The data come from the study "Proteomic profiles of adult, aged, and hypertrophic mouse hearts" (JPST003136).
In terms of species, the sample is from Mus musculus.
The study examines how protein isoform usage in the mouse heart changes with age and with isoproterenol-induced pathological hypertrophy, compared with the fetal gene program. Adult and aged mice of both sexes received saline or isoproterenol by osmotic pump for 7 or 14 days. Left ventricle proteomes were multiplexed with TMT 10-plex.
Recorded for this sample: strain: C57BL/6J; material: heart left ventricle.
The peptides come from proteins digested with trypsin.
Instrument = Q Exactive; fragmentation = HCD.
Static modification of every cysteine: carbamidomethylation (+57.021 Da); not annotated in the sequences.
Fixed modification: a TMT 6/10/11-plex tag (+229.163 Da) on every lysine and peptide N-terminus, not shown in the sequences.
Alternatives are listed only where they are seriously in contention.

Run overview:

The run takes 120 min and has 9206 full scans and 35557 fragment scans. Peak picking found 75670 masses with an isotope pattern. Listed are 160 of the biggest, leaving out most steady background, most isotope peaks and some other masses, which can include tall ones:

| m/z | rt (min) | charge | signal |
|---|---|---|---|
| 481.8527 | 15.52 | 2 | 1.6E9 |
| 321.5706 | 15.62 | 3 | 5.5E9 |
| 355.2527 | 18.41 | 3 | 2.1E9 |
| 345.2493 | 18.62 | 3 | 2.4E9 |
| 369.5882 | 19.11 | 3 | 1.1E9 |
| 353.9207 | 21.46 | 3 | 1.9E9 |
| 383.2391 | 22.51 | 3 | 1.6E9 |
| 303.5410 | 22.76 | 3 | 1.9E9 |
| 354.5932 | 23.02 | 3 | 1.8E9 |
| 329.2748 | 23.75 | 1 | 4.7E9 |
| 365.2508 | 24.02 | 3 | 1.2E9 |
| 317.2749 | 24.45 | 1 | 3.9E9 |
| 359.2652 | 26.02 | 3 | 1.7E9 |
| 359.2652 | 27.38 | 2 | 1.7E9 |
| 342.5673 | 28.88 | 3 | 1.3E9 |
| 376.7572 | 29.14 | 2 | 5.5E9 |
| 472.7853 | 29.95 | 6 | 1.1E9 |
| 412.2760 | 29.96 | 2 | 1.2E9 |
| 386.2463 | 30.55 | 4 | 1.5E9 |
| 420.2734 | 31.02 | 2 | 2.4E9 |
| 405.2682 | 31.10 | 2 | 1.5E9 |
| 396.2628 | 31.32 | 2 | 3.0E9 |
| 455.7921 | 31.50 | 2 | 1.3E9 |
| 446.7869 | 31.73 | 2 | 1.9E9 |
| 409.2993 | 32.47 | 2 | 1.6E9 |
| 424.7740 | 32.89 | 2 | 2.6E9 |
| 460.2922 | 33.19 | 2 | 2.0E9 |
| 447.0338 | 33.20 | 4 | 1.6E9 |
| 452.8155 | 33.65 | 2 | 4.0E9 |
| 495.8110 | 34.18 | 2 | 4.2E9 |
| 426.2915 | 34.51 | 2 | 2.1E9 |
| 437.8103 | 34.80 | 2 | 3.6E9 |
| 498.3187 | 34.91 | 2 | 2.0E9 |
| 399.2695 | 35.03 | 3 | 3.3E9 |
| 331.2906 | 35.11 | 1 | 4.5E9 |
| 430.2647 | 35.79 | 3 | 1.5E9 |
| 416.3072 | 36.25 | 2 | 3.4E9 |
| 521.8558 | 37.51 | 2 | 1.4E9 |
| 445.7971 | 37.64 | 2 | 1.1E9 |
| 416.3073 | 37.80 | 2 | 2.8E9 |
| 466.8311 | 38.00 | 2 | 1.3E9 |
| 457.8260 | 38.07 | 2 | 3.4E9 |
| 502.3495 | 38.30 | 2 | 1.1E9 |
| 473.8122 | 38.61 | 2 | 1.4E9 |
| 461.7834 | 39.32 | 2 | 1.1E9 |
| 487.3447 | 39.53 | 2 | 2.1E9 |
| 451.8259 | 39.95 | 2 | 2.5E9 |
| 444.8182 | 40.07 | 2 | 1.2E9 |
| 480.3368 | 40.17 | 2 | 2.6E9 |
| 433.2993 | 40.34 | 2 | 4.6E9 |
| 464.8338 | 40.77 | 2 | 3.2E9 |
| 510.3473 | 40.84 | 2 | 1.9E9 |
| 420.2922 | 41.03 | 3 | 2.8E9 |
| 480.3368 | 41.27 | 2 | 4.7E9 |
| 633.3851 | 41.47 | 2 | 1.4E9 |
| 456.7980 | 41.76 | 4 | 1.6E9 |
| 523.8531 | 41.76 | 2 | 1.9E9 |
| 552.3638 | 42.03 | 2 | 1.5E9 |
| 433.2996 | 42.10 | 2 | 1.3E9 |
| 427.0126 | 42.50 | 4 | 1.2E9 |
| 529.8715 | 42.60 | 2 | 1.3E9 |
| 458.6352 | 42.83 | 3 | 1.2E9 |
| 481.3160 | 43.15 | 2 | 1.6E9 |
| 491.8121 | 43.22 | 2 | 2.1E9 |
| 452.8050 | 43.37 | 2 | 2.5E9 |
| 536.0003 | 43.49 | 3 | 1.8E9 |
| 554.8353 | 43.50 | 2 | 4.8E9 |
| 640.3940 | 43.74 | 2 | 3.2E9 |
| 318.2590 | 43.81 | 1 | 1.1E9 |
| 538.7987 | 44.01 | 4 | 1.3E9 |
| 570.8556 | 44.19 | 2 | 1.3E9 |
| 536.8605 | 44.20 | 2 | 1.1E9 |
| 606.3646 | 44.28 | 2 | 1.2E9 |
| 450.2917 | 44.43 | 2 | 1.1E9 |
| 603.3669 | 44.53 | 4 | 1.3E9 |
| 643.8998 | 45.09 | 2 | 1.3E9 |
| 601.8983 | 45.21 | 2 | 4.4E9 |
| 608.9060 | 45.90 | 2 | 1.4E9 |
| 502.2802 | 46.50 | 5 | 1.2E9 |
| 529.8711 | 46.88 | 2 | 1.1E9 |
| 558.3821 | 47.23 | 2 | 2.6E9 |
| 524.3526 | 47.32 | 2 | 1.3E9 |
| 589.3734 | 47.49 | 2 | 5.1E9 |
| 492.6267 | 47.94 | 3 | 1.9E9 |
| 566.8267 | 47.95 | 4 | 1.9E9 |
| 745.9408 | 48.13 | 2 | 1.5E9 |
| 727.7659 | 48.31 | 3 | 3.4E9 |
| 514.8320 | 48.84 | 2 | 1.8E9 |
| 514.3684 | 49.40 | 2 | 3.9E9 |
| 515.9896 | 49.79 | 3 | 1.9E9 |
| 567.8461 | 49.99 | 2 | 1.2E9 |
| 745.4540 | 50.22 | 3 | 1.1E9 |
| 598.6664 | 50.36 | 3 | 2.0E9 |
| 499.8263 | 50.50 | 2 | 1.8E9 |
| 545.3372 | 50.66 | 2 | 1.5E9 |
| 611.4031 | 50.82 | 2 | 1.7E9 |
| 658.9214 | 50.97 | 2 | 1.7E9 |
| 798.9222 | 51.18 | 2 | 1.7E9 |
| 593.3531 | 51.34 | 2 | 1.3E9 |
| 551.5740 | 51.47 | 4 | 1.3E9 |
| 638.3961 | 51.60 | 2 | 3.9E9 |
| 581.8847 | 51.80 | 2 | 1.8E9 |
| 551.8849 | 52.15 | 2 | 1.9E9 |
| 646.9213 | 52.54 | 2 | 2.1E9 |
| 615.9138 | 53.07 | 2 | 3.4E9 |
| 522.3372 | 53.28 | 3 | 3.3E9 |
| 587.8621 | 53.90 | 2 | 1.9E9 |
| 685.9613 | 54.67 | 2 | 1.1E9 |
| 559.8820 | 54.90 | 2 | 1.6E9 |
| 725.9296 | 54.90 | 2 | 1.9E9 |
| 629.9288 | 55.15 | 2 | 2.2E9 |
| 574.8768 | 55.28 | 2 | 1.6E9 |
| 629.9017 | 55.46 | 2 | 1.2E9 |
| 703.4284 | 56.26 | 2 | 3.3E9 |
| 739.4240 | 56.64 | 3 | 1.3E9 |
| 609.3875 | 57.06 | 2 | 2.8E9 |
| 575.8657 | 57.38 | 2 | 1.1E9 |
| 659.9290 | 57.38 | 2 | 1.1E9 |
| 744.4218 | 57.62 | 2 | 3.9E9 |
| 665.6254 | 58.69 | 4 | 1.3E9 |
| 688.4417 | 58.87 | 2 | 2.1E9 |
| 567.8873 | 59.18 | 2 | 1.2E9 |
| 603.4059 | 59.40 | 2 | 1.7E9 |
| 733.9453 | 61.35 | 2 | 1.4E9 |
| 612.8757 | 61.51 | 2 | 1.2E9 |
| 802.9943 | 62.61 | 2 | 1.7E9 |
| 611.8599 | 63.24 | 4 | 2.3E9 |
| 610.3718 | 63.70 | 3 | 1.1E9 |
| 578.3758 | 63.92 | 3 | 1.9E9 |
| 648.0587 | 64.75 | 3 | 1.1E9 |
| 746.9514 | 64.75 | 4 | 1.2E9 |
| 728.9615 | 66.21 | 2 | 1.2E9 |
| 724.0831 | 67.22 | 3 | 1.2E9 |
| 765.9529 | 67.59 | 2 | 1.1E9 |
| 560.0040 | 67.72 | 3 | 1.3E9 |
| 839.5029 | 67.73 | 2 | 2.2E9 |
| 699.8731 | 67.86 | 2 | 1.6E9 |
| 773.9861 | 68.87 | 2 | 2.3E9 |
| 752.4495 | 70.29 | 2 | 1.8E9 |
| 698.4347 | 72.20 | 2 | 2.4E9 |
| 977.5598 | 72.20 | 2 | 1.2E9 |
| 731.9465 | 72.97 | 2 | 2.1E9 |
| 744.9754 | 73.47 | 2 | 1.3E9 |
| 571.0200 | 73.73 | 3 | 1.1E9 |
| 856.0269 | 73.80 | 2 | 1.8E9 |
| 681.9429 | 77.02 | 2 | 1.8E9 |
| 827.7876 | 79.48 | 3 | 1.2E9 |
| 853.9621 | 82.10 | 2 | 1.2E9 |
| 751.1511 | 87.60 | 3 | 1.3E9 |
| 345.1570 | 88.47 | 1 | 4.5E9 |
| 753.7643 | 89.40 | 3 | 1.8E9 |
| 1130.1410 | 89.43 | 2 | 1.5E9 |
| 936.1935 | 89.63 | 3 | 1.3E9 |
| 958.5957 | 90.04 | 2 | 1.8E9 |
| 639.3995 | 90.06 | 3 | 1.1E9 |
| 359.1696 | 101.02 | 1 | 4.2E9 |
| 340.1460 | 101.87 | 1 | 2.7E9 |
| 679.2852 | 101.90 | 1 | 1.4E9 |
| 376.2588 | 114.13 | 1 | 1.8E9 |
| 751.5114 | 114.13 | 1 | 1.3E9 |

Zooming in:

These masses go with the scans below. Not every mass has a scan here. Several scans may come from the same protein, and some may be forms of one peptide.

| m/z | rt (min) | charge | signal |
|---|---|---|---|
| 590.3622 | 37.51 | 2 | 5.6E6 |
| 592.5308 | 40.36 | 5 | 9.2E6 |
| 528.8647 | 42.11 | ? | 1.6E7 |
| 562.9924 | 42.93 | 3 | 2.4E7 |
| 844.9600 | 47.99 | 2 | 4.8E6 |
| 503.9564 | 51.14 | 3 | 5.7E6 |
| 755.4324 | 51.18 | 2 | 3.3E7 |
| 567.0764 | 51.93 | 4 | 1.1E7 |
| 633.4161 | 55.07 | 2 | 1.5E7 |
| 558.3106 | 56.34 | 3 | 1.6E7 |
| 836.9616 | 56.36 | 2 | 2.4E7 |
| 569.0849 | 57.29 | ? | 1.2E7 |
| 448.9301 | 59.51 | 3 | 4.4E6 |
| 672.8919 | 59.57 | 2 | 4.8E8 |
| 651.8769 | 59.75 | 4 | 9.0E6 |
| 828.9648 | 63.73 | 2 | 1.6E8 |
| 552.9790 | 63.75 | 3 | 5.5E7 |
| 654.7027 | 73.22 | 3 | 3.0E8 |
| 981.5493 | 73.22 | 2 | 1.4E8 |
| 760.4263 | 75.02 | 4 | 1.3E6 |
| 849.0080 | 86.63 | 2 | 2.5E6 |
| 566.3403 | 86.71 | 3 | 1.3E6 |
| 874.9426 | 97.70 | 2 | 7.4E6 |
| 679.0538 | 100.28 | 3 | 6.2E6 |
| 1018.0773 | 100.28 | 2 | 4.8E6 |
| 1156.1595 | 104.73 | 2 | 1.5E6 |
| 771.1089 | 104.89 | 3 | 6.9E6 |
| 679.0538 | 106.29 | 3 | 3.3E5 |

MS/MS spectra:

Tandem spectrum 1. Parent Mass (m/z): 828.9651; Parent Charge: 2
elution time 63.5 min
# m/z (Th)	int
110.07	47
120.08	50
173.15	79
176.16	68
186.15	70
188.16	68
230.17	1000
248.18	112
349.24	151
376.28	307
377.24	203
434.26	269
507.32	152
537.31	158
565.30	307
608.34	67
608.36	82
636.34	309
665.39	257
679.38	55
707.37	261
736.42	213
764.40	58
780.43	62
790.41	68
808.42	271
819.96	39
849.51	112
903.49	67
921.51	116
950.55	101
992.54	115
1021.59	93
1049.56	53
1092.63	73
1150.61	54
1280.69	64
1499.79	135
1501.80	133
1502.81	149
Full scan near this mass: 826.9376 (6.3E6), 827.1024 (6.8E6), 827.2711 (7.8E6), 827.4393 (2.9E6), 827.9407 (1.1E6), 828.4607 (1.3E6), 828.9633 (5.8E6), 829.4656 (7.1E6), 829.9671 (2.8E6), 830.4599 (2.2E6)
Top candidate: FGMAATLAGTMK
Estimated probability: 99%
Protein: Very long-chain specific acyl-CoA dehydrogenase, mitochondrial (Acadvl, P50544)
Annotated peaks: 120.08 Imm-F, 230.17 cleaved tag, 349.24 a1+, 376.28 y1+, 377.24 b1+, 434.26 b2+, 507.32 y2+, 537.31 a3+, 565.30 b3+, 608.34 a4+, 608.36 y3+, 636.34 b4+, 665.39 y4+, 679.38 a5+, 707.37 b5+, 736.42 y5+, 780.43 a6+, 790.41 b6-H2O+, 808.42 b6+, 819.96 precursor-H2O++, 849.51 y6+, 903.49 b7-H2O+, 921.51 b7+, 950.55 y7+, 992.54 b8+, 1021.59 y8+, 1049.56 b9+, 1092.63 y9+, 1150.61 b10+, 1280.69 y11+

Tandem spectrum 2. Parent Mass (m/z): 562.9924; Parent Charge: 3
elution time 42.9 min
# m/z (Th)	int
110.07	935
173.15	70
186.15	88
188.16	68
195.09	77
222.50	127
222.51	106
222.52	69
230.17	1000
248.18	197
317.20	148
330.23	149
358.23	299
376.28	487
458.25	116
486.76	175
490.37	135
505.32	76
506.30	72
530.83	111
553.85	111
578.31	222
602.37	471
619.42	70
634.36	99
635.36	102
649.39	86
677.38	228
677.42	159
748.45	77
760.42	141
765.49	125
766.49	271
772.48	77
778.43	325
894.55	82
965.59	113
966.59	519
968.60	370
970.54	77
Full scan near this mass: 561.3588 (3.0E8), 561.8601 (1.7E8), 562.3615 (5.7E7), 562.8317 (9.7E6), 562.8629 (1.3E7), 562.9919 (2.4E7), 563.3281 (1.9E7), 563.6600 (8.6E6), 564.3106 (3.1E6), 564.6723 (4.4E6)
Top candidate: SFGGVTHGLPEK
Estimated probability: 99%
Protein: Very long-chain specific acyl-CoA dehydrogenase, mitochondrial (Acadvl, P50544)
Annotated peaks: 110.07 Imm-H, 195.09 internal-HG, 230.17 cleaved tag, 317.20 b1+, 358.23 y4++, 376.28 y1+, 458.25 b7++, 486.76 b8++, 505.32 y2+, 578.31 b4+, 602.37 y3+, 649.39 a5+, 677.38 b5+, 760.42 b6-H2O+, 772.48 y5+, 778.43 b6+

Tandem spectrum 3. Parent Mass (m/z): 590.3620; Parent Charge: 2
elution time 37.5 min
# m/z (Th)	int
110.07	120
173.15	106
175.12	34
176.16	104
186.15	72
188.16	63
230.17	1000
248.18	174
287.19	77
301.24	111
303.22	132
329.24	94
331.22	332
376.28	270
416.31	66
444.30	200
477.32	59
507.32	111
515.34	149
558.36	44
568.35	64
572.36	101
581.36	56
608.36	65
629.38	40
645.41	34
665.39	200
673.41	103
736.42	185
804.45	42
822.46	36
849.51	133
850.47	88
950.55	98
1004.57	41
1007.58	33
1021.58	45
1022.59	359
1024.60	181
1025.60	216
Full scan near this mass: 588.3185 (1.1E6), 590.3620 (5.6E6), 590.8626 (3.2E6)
Compared with scan 1, this peptide measures about 477.21 Da lighter. The peaks in common include scan 1's y1+, y2+, y3+, y4+, y5+ and y6+. Moved by the same mass: that scan's b6+ to 331.22 (b1+ here), b7+ to 444.30 (b2+ here), b8+ to 515.34 (b3+ here), b9+ to 572.36 (b4+ here), b10+ to 673.41 (b5+ here).
Top candidate: TLAGTMK
Estimated probability: 99%
Protein: Very long-chain specific acyl-CoA dehydrogenase, mitochondrial (Acadvl, P50544)
Annotated peaks: 230.17 cleaved tag, 303.22 a1+, 331.22 b1+, 376.28 y1+, 416.31 a2+, 444.30 b2+, 507.32 y2+, 515.34 b3+, 572.36 b4+, 581.36 precursor-H2O++, 608.36 y3+, 645.41 a5+, 665.39 y4+, 673.41 b5+, 736.42 y5+, 804.45 b6+, 849.51 y6+

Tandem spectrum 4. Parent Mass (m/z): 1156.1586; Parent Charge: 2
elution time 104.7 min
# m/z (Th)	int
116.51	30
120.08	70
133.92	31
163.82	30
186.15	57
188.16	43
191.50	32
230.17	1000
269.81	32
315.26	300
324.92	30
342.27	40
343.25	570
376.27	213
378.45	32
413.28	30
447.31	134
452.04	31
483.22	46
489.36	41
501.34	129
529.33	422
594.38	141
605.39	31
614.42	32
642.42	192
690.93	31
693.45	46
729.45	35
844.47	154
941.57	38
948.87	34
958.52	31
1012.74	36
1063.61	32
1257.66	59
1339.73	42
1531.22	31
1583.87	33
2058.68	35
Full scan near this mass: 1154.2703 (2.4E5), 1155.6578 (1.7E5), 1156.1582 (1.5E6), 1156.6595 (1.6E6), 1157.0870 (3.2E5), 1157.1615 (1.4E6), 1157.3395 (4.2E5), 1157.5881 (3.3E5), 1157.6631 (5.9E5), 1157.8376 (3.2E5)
Top candidate: IWISN[Deamidated]GGLADIFTVFAK
Estimated probability: 99%
Protein: Very long-chain specific acyl-CoA dehydrogenase, mitochondrial (Acadvl, P50544)
Annotated peaks: 120.08 Imm-F, 230.17 cleaved tag, 315.26 a1+, 343.25 b1+, 376.27 y1+, 447.31 y2+, 501.34 a2+, 529.33 b2+, 594.38 y3+, 614.42 a3+, 642.42 b3+, 693.45 y4+, 729.45 b4+, 844.47 b5+, 941.57 y6+, 958.52 b7+, 1257.66 b10+

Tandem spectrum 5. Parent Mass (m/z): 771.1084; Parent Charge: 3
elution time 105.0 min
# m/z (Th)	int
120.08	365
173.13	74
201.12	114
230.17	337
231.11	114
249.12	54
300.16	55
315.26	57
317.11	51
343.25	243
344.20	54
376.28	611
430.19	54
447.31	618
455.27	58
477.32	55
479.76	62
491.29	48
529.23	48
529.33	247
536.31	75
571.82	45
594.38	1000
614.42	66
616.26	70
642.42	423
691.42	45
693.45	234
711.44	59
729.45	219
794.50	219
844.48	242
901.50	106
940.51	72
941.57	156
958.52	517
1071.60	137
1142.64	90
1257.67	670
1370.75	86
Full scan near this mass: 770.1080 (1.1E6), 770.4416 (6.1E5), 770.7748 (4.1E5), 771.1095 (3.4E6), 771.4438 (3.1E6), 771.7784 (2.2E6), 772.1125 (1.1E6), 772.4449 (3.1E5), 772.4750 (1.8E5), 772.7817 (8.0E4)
The same neutral mass as scan 4, at another charge and at about the same time. Recurring here: scan 4's b5+, b7+, b10+, y1+, y2+, y3+, y4+ and y6+.
Top candidate: IWISN[Deamidated]GGLADIFTVFAK
Estimated probability: 99%
Protein: Very long-chain specific acyl-CoA dehydrogenase, mitochondrial (Acadvl, P50544)
Annotated peaks: 120.08 Imm-F, 173.13 internal-IS-CO, 201.12 internal-IS, 230.17 cleaved tag, 231.11 internal-FT-H2O, 249.12 internal-FT, 300.16 internal-LAD, 315.26 a1+, 317.11 internal-SN[Deamidated]GG, 343.25 b1+, 376.28 y1+, 447.31 y2+, 529.33 b2+, 594.38 y3+, 614.42 a3+, 642.42 b3+, 693.45 y4+, 711.44 b4-H2O+, 729.45 b4+, 794.50 y5+, 844.48 b5+, 901.50 b6+, 940.51 b7-H2O+, 941.57 y6+, 958.52 b7+, 1071.60 b8+, 1142.64 b9+, 1257.67 b10+, 1370.75 b11+

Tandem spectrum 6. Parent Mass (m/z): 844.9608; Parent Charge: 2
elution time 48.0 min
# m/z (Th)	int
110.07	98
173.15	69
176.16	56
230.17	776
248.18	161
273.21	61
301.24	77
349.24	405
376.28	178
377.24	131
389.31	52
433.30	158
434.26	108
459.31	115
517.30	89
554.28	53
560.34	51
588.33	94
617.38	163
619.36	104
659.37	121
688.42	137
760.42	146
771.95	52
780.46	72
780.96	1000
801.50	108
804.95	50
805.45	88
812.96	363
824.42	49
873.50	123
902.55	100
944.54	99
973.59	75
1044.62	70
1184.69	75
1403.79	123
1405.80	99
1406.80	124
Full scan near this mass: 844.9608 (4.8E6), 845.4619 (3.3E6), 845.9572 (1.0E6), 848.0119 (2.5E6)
Relative to scan 1, this peptide measures about 31.99 Da heavier. Shared peaks include scan 1's b1+, b2+ and y1+.
Top candidate: FGM[Oxidation]AATLAGTM[Oxidation]K
Estimated probability: 90%
Protein: Very long-chain specific acyl-CoA dehydrogenase, mitochondrial (Acadvl, P50544)
Annotated peaks: 230.17 cleaved tag, 349.24 a1+, 376.28 y1+, 377.24 b1+, 434.26 b2+, 459.31 y2-CH4SO+, 517.30 b3-CH4SO+, 588.33 b4-CH4SO+, 617.38 y4-CH4SO+, 659.37 b5-CH4SO+, 688.42 y5-CH4SO+, 760.42 b6-CH4SO+, 801.50 y6-CH4SO+, 812.96 precursor-CH4SO++, 824.42 b6+, 873.50 b7-CH4SO+, 902.55 y7-CH4SO+, 944.54 b8-CH4SO+, 973.59 y8-CH4SO+, 1044.62 y9-CH4SO+

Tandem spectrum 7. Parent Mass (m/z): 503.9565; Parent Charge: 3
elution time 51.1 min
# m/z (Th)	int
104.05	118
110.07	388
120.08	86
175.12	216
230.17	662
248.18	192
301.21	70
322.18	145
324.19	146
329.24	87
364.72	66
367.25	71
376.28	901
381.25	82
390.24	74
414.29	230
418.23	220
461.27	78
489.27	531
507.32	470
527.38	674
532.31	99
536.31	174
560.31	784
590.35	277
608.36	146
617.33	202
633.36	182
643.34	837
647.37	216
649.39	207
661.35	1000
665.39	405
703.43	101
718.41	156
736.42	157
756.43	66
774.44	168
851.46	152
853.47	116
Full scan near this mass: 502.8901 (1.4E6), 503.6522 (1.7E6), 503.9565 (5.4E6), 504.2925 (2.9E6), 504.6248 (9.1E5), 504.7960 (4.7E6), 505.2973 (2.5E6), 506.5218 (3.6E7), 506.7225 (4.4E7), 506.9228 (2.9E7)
Relative to scan 1, this peptide measures about 147.07 Da lighter. Recurring here: scan 1's y1+, y2+, y3+, y4+ and y5+. Moved by the same mass: scan 1's b3+ to 418.23 (b2+ here), b4+ to 489.27 (b3+ here), b5+ to 560.31 (b4+ here), b6+ to 661.35 (b5+ here), b7+ to 774.44 (b6+ here).
Top candidate: GMAATLAGTMK
Estimated probability: 99%
Protein: Very long-chain specific acyl-CoA dehydrogenase, mitochondrial (Acadvl, P50544)
Annotated peaks: 104.05 Imm-M, 230.17 cleaved tag, 324.19 y4-H2O++, 376.28 y1+, 390.24 a2+, 418.23 b2+, 461.27 a3+, 489.27 b3+, 507.32 y2+, 532.31 a4+, 560.31 b4+, 590.35 y3-H2O+, 608.36 y3+, 633.36 a5+, 643.34 b5-H2O+, 647.37 y4-H2O+, 661.35 b5+, 665.39 y4+, 718.41 y5-H2O+, 736.42 y5+, 756.43 b6-H2O+, 774.44 b6+

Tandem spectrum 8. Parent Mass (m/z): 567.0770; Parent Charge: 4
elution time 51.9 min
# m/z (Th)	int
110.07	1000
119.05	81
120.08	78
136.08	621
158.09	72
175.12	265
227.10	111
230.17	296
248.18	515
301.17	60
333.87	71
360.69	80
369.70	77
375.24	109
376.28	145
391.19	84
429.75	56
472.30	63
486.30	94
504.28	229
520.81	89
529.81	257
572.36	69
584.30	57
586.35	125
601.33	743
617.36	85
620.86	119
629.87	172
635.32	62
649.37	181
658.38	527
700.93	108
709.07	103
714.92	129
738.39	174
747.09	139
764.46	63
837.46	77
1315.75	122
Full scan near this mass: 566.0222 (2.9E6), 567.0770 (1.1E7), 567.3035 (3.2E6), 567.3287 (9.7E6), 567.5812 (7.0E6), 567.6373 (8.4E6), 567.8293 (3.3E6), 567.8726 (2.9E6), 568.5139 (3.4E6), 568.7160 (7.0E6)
Top candidate: RTGIGSGLSLSGIVHPELSR
Estimated probability: 99%
Protein: Very long-chain specific acyl-CoA dehydrogenase, mitochondrial (Acadvl, P50544)
Annotated peaks: 110.07 Imm-H, 158.09 y1-NH3+, 175.12 y1+, 227.10 internal-PE, 230.17 cleaved tag, 301.17 y5++, 360.69 y6-H2O++, 369.70 y6++, 375.24 y3+, 429.75 b7++, 486.30 b8++, 504.28 y4+, 520.81 b9-H2O++, 529.81 b9++, 584.30 y5-NH3+, 586.35 b10++, 601.33 y5+, 620.86 b11-H2O++, 629.87 b11++, 649.37 b12-H2O++, 658.38 b12++, 714.92 b13++, 738.39 y6+, 764.46 b14++, 837.46 y7+, 1315.75 b12+

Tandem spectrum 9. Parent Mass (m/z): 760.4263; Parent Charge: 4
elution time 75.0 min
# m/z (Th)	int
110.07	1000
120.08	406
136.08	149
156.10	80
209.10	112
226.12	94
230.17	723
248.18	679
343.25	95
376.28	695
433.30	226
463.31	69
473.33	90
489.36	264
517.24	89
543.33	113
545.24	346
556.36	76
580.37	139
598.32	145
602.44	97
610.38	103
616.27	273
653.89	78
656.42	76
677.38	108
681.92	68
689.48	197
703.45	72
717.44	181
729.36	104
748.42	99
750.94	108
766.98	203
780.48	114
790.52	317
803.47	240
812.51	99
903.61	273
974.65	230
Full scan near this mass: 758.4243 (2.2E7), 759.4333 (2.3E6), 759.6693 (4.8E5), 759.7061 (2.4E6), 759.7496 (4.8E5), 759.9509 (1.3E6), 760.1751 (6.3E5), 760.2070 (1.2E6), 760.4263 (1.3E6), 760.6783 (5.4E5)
Top candidate: LAEIVGMHDLGVSVTLGAHQSIGFK with an M+1 precursor
Estimated probability: 70%
Competing matches: LAEIVGMHDLGVSVTLGAHQ[Deamidated]SIGFK (prob. 20%)
The extra dalton could be deamidation or an isotope peak.
Protein: Very long-chain specific acyl-CoA dehydrogenase, mitochondrial (Acadvl, P50544)
Annotated peaks (top candidate): 110.07 Imm-H, 120.08 Imm-F, 230.17 cleaved tag, 343.25 b1+, 376.28 y1+, 543.33 b3+, 580.37 y3+, 598.32 b9++, 656.42 b4+, 780.48 y5+, 812.51 b6+

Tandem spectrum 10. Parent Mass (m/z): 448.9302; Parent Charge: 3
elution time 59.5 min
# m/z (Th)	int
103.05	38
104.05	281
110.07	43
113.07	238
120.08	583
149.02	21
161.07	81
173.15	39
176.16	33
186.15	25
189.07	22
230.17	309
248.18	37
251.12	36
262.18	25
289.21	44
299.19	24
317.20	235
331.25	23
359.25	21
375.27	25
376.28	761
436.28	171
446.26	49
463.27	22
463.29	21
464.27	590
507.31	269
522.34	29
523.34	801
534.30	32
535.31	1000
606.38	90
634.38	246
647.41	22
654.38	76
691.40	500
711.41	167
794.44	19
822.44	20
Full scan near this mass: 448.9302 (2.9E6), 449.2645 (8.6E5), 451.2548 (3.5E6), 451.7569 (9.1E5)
Top candidate: SFAVGMFK
Estimated probability: 99%
Protein: Very long-chain specific acyl-CoA dehydrogenase, mitochondrial (Acadvl, P50544)
Annotated peaks: 104.05 Imm-M, 120.08 Imm-F, 161.07 internal-GM-CO, 189.07 internal-GM, 230.17 cleaved tag, 262.18 y2++, 289.21 a1+, 317.20 b1+, 359.25 y1-NH3+, 376.28 y1+, 436.28 a2+, 446.26 b2-H2O+, 464.27 b2+, 507.31 a3+, 523.34 y2+, 535.31 b3+, 606.38 a4+, 634.38 b4+, 654.38 y3+, 691.40 b5+, 711.41 y4+, 794.44 a6+, 822.44 b6+

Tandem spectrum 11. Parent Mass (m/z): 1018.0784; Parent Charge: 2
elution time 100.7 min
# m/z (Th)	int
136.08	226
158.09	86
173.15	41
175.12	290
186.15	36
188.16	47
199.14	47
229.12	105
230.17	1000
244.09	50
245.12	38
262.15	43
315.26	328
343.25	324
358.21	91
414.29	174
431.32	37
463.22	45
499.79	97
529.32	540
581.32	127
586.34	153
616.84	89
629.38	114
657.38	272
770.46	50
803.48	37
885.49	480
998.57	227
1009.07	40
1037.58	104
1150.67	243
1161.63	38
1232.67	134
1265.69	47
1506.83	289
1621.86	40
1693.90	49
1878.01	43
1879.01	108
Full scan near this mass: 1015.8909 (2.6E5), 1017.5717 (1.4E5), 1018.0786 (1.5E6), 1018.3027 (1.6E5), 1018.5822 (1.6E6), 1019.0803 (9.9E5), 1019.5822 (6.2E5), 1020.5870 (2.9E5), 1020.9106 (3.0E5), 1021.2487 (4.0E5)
Top candidate: LADGAIDLYAMVVVLSR
Estimated probability: 99%
Protein: Very long-chain specific acyl-CoA dehydrogenase, mitochondrial (Acadvl, P50544)
Annotated peaks: 136.08 Imm-Y, 158.09 y1-NH3+, 175.12 y1+, 199.14 internal-VV, 229.12 internal-ID, 230.17 cleaved tag, 244.09 internal-ADG, 245.12 y2-NH3+, 262.15 y2+, 315.26 a1+, 343.25 b1+, 358.21 y3-NH3+, 414.29 b2+, 463.22 internal-DLYA, 529.32 b3+, 586.34 b4+, 629.38 a5+, 657.38 b5+, 770.46 b6+, 803.48 y7+, 885.49 b7+, 998.57 b8+, 1009.07 precursor-H2O++, 1037.58 y9+, 1150.67 y10+, 1161.63 b9+, 1232.67 b10+, 1265.69 y11+, 1506.83 y14+, 1621.86 y15+

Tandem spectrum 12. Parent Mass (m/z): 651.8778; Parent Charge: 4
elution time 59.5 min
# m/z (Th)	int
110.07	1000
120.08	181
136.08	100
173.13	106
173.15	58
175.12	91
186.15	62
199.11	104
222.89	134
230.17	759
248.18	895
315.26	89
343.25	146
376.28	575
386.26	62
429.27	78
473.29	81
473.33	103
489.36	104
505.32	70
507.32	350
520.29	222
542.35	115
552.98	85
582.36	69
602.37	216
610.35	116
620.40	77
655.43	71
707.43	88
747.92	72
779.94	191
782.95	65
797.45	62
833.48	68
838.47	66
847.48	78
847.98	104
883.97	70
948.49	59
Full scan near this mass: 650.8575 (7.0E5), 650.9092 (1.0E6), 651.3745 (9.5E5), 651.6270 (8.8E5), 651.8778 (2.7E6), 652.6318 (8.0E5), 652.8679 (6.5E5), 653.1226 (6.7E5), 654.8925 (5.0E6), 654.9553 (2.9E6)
Top candidate: ITAFVVERSFGGVTHGLPEK with an M+2 precursor
Estimated probability: 70%
Protein: Very long-chain specific acyl-CoA dehydrogenase, mitochondrial (Acadvl, P50544), if the peptide is right
Annotated peaks: 110.07 Imm-H, 120.08 Imm-F, 230.17 cleaved tag, 315.26 a1+, 343.25 b1+, 376.28 y1+, 505.32 y2+, 602.37 y3+, 838.47 b14-H2O++, 847.48 b14++, 847.98 b14++ isotope

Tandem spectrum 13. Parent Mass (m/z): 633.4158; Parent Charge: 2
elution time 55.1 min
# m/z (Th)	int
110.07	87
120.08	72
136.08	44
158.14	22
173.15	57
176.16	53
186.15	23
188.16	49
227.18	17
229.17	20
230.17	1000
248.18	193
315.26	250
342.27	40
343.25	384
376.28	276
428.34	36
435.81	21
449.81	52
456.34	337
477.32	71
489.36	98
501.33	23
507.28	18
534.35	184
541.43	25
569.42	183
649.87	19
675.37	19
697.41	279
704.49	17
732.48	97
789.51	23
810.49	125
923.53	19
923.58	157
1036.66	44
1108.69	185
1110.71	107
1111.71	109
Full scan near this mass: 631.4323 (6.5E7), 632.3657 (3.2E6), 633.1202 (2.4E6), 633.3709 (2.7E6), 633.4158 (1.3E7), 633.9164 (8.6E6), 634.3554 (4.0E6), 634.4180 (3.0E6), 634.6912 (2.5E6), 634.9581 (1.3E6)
Top candidate: ILLYGTK
Estimated probability: 98%
Protein: Very long-chain specific acyl-CoA dehydrogenase, mitochondrial (Acadvl, P50544) (or a close relative)
Annotated peaks: 136.08 Imm-Y, 227.18 internal-LL, 230.17 cleaved tag, 315.26 a1+, 343.25 b1+, 376.28 y1+, 428.34 a2+, 456.34 b2+, 477.32 y2+, 534.35 y3+, 541.43 a3+, 569.42 b3+, 697.41 y4+, 704.49 a4+, 732.48 b4+, 789.51 b5+, 810.49 y5+, 923.58 y6+

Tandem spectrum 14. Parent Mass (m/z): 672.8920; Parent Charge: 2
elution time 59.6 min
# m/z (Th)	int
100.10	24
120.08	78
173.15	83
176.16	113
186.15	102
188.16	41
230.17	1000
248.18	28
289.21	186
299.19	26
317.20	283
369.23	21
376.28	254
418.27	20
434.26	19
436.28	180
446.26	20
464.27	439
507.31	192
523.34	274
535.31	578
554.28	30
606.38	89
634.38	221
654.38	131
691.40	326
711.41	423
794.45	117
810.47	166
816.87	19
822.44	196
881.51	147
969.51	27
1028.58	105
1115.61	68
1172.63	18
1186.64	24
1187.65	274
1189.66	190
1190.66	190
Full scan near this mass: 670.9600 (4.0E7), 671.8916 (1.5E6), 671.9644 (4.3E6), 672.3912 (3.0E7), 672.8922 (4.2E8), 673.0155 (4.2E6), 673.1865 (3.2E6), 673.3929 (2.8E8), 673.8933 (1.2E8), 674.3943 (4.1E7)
The same neutral mass as scan 10, at another charge and at about the same time. Recurring here: scan 10's b3+, b4+, b5+, b6+, y1+, y2+, y3+ and y4+.
Top candidate: SFAVGMFK
Estimated probability: 99%
Protein: Very long-chain specific acyl-CoA dehydrogenase, mitochondrial (Acadvl, P50544)
Annotated peaks: 120.08 Imm-F, 230.17 cleaved tag, 289.21 a1+, 317.20 b1+, 376.28 y1+, 436.28 a2+, 446.26 b2-H2O+, 464.27 b2+, 507.31 a3+, 523.34 y2+, 535.31 b3+, 606.38 a4+, 634.38 b4+, 654.38 y3+, 691.40 b5+, 711.41 y4+, 794.45 a6+, 810.47 y5+, 822.44 b6+, 881.51 y6+, 969.51 b7+, 1028.58 y7+

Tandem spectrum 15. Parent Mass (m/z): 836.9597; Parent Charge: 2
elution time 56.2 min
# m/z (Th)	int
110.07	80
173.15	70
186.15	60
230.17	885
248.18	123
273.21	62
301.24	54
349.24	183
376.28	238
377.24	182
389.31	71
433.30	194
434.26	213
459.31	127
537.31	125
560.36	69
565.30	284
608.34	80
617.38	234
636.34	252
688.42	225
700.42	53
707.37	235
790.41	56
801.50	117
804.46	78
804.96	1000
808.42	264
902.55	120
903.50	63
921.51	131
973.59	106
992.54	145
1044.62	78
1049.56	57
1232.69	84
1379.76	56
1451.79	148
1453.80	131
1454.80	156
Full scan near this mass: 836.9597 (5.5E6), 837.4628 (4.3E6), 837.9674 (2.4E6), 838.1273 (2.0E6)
Relative to scan 6, this peptide measures about 16.00 Da lighter. The peaks in common include that scan's b1+, b2+ and y1+. Shifted by that mass: scan 6's b6+ to 808.42.
Top candidate: FGMAATLAGTM[Oxidation]K
Estimated probability: 99%
Protein: Very long-chain specific acyl-CoA dehydrogenase, mitochondrial (Acadvl, P50544)
Annotated peaks: 230.17 cleaved tag, 349.24 a1+, 376.28 y1+, 377.24 b1+, 434.26 b2+, 459.31 y2-CH4SO+, 537.31 a3+, 560.36 y3-CH4SO+, 565.30 b3+, 608.34 a4+, 617.38 y4-CH4SO+, 636.34 b4+, 688.42 y5-CH4SO+, 707.37 b5+, 790.41 b6-H2O+, 801.50 y6-CH4SO+, 804.96 precursor-CH4SO++, 808.42 b6+, 902.55 y7-CH4SO+, 903.50 b7-H2O+, 921.51 b7+, 973.59 y8-CH4SO+, 992.54 b8+, 1044.62 y9-CH4SO+, 1049.56 b9+, 1232.69 y11-CH4SO+

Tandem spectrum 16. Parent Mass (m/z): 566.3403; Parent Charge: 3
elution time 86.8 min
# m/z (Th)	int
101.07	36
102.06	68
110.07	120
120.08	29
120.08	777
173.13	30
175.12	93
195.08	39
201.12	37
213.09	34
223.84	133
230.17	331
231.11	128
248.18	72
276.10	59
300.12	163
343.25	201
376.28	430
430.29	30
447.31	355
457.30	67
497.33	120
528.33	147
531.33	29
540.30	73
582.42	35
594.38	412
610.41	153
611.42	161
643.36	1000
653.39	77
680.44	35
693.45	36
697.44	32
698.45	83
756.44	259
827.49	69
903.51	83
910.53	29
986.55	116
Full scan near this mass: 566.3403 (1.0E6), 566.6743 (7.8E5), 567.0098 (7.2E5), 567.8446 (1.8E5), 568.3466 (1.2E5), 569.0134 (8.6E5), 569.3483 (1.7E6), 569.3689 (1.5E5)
Relative to scan 4, this peptide measures about 614.30 Da lighter. Shared peaks include scan 4's y1+, y2+, y3+ and y4+. Moved by the same mass: that scan's b10+ to 643.36 (b5+ here).
Top candidate: GGLADIFTVFAK
Estimated probability: 99%
Protein: Very long-chain specific acyl-CoA dehydrogenase, mitochondrial (Acadvl, P50544)
Annotated peaks: 120.08 Imm-F, 173.13 internal-TV-CO, 201.12 internal-TV, 230.17 cleaved tag, 376.28 y1+, 430.29 y2-NH3+, 447.31 y2+, 457.30 b3+, 528.33 b4+, 594.38 y3+, 643.36 b5+, 693.45 y4+, 756.44 b6+, 903.51 b7+, 986.55 b8-H2O+

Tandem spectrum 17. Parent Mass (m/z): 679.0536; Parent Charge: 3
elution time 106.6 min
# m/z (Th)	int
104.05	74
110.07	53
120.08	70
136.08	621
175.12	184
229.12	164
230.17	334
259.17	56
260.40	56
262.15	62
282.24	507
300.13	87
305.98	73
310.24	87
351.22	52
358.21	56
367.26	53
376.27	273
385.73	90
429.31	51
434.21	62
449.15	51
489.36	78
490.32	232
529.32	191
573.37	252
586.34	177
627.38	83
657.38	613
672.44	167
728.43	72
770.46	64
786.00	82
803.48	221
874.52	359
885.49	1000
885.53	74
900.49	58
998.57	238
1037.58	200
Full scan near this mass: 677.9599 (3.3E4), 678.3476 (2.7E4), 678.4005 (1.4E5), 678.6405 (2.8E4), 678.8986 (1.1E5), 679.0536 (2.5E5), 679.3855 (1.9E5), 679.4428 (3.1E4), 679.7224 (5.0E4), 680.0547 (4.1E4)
Same neutral mass as scan 11, at another charge, but 6 min later. Recurring here: scan 11's b5+, b6+, b7+, b8+, y1+, y2+, y7+ and y9+.
Top candidate: LADGAIDLYAMVVVLSR
Estimated probability: 99%
Protein: Very long-chain specific acyl-CoA dehydrogenase, mitochondrial (Acadvl, P50544)
Annotated peaks: 104.05 Imm-M, 136.08 Imm-Y, 175.12 y1+, 229.12 internal-ID, 230.17 cleaved tag, 262.15 y2+, 358.21 y3-NH3+, 529.32 b3+, 573.37 y5+, 586.34 b4+, 657.38 b5+, 672.44 y6+, 770.46 b6+, 803.48 y7+, 874.52 y8+, 885.49 b7+, 998.57 b8+, 1037.58 y9+

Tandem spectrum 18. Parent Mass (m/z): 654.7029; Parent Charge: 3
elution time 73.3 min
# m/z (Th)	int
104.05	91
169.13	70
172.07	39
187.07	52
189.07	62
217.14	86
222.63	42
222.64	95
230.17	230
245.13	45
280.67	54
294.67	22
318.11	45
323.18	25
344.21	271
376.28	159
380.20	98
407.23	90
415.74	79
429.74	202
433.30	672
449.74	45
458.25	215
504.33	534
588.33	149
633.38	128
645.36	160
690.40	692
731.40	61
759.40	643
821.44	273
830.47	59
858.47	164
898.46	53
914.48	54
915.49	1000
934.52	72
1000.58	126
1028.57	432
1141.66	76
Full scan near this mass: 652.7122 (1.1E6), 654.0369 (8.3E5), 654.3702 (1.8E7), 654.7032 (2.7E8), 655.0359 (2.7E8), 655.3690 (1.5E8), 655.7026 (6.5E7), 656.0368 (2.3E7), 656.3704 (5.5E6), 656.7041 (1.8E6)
Top candidate: NPFGNVGLLMGEAGK
Estimated probability: 99%
Protein: Very long-chain specific acyl-CoA dehydrogenase, mitochondrial (Acadvl, P50544)
Annotated peaks: 104.05 Imm-M, 172.07 internal-GN, 187.07 internal-GE, 189.07 internal-MG, 217.14 internal-LM-CO, 230.17 cleaved tag, 245.13 internal-LM, 318.11 internal-MGE, 344.21 b1+, 376.28 y1+, 433.30 y2+, 504.33 y3+, 588.33 b3+, 633.38 y4+, 645.36 b4+, 690.40 y5+, 731.40 a5+, 759.40 b5+, 821.44 y6+, 830.47 a6+, 858.47 b6+, 898.46 b7-NH3+, 915.49 b7+, 934.52 y7+, 1000.58 a8+, 1028.57 b8+, 1141.66 b9+

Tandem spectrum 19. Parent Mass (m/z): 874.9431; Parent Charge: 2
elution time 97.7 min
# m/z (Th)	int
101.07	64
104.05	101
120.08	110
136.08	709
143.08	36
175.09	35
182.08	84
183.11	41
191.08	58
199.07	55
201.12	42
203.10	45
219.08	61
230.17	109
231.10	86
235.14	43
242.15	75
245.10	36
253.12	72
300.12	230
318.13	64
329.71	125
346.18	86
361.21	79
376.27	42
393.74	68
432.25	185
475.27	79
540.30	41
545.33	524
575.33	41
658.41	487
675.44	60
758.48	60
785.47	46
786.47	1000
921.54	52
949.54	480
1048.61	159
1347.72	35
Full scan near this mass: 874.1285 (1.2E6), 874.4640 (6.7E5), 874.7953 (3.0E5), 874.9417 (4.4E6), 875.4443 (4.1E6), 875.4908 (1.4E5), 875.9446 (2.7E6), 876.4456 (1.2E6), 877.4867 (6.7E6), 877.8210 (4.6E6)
Top candidate: MAILQYVTESMAY
Estimated probability: 99%
Protein: Very long-chain specific acyl-CoA dehydrogenase, mitochondrial (Acadvl, P50544)
Annotated peaks: 101.07 Imm-Q, 104.05 Imm-M, 136.08 Imm-Y, 182.08 y1+, 183.11 internal-VT-H2O, 191.08 internal-SM-CO, 201.12 internal-VT, 203.10 internal-TE-CO, 219.08 internal-SM, 230.17 cleaved tag, 231.10 internal-TE, 242.15 internal-LQ, 253.12 y2+, 300.12 internal-TES-H2O, 318.13 internal-TES, 361.21 b1+, 432.25 b2+, 545.33 b3+, 658.41 b4+, 758.48 a5+, 786.47 b5+, 921.54 a6+, 949.54 b6+, 1048.61 b7+, 1347.72 b10-H2O+

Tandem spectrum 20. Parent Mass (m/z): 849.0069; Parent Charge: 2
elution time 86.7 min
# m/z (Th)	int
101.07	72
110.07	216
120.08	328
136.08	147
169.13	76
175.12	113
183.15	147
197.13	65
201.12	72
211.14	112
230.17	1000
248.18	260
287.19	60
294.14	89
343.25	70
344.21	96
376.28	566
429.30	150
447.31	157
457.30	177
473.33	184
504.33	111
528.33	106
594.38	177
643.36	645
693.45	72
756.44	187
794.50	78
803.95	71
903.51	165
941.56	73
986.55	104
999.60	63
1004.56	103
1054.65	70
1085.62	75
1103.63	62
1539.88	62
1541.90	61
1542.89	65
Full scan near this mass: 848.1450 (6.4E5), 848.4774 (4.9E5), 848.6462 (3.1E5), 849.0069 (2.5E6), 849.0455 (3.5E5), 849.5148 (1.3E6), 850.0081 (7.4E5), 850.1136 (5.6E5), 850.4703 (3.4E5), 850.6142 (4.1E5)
Same neutral mass as scan 16, in a different charge state and at about the same time. The peaks in common include that scan's b4+, b5+, b6+, b7+, y1+, y2+, y3+ and y4+.
Top candidate: GGLADIFTVFAK
Estimated probability: 99%
Protein: Very long-chain specific acyl-CoA dehydrogenase, mitochondrial (Acadvl, P50544)
Annotated peaks: 120.08 Imm-F, 201.12 internal-TV, 230.17 cleaved tag, 287.19 b1+, 344.21 b2+, 376.28 y1+, 429.30 a3+, 447.31 y2+, 457.30 b3+, 528.33 b4+, 594.38 y3+, 643.36 b5+, 693.45 y4+, 756.44 b6+, 794.50 y5+, 903.51 b7+, 941.56 y6+, 986.55 b8-H2O+, 1004.56 b8+, 1054.65 y7+, 1085.62 b9-H2O+, 1103.63 b9+

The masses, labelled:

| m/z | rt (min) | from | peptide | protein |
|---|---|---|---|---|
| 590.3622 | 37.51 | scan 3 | TLAGTMK | Acadvl |
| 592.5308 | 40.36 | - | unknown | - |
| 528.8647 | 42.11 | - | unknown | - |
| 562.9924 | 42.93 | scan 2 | SFGGVTHGLPEK | Acadvl |
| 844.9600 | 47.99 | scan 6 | FGM[Oxidation]AATLAGTM[Oxidation]K | Acadvl |
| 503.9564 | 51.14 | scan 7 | GMAATLAGTMK | Acadvl |
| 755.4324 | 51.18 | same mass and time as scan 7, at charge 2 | GMAATLAGTMK | Acadvl |
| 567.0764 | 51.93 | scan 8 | RTGIGSGLSLSGIVHPELSR | Acadvl |
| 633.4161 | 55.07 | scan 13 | ILLYGTK | Acadvl (or a close relative) |
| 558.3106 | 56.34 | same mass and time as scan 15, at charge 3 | FGMAATLAGTM[Oxidation]K | Acadvl |
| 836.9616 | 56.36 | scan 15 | FGMAATLAGTM[Oxidation]K | Acadvl |
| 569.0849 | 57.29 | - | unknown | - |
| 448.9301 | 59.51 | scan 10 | SFAVGMFK | Acadvl |
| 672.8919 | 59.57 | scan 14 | SFAVGMFK | Acadvl |
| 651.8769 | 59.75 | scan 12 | ITAFVVERSFGGVTHGLPEK with an M+2 precursor (uncertain) | Acadvl, if the peptide is right |
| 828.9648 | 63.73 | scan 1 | FGMAATLAGTMK | Acadvl |
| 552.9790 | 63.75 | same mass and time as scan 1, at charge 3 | FGMAATLAGTMK | Acadvl |
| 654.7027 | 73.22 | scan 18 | NPFGNVGLLMGEAGK | Acadvl |
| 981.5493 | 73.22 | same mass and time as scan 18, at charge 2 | NPFGNVGLLMGEAGK | Acadvl |
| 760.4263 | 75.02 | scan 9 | LAEIVGMHDLGVSVTLGAHQSIGFK with an M+1 precursor (uncertain) | Acadvl |
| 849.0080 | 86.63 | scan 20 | GGLADIFTVFAK | Acadvl |
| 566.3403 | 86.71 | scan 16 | GGLADIFTVFAK | Acadvl |
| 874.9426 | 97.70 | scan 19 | MAILQYVTESMAY | Acadvl |
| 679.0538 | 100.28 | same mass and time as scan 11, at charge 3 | LADGAIDLYAMVVVLSR | Acadvl |
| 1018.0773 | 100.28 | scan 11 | LADGAIDLYAMVVVLSR | Acadvl |
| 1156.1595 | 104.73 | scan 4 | IWISN[Deamidated]GGLADIFTVFAK | Acadvl |
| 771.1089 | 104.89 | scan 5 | IWISN[Deamidated]GGLADIFTVFAK | Acadvl |
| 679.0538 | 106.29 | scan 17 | LADGAIDLYAMVVVLSR | Acadvl |

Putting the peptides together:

- Scans 1, 2, 3, 4, 5, 6, 7, 8, 9, 10, 11, 13, 14, 15, 16, 17, 18, 19 and 20: 13 peptides of Very long-chain specific acyl-CoA dehydrogenase, mitochondrial (Acadvl, P50544). These scans cover residues 73-80, 164-188, 190-196, 249-265, 288-299, 343-354, 387-399, 494-508, 513-532 and 569-585 of its 656 residues. 1 of the peptides could also come from a close relative. Scan 12 may belong here too.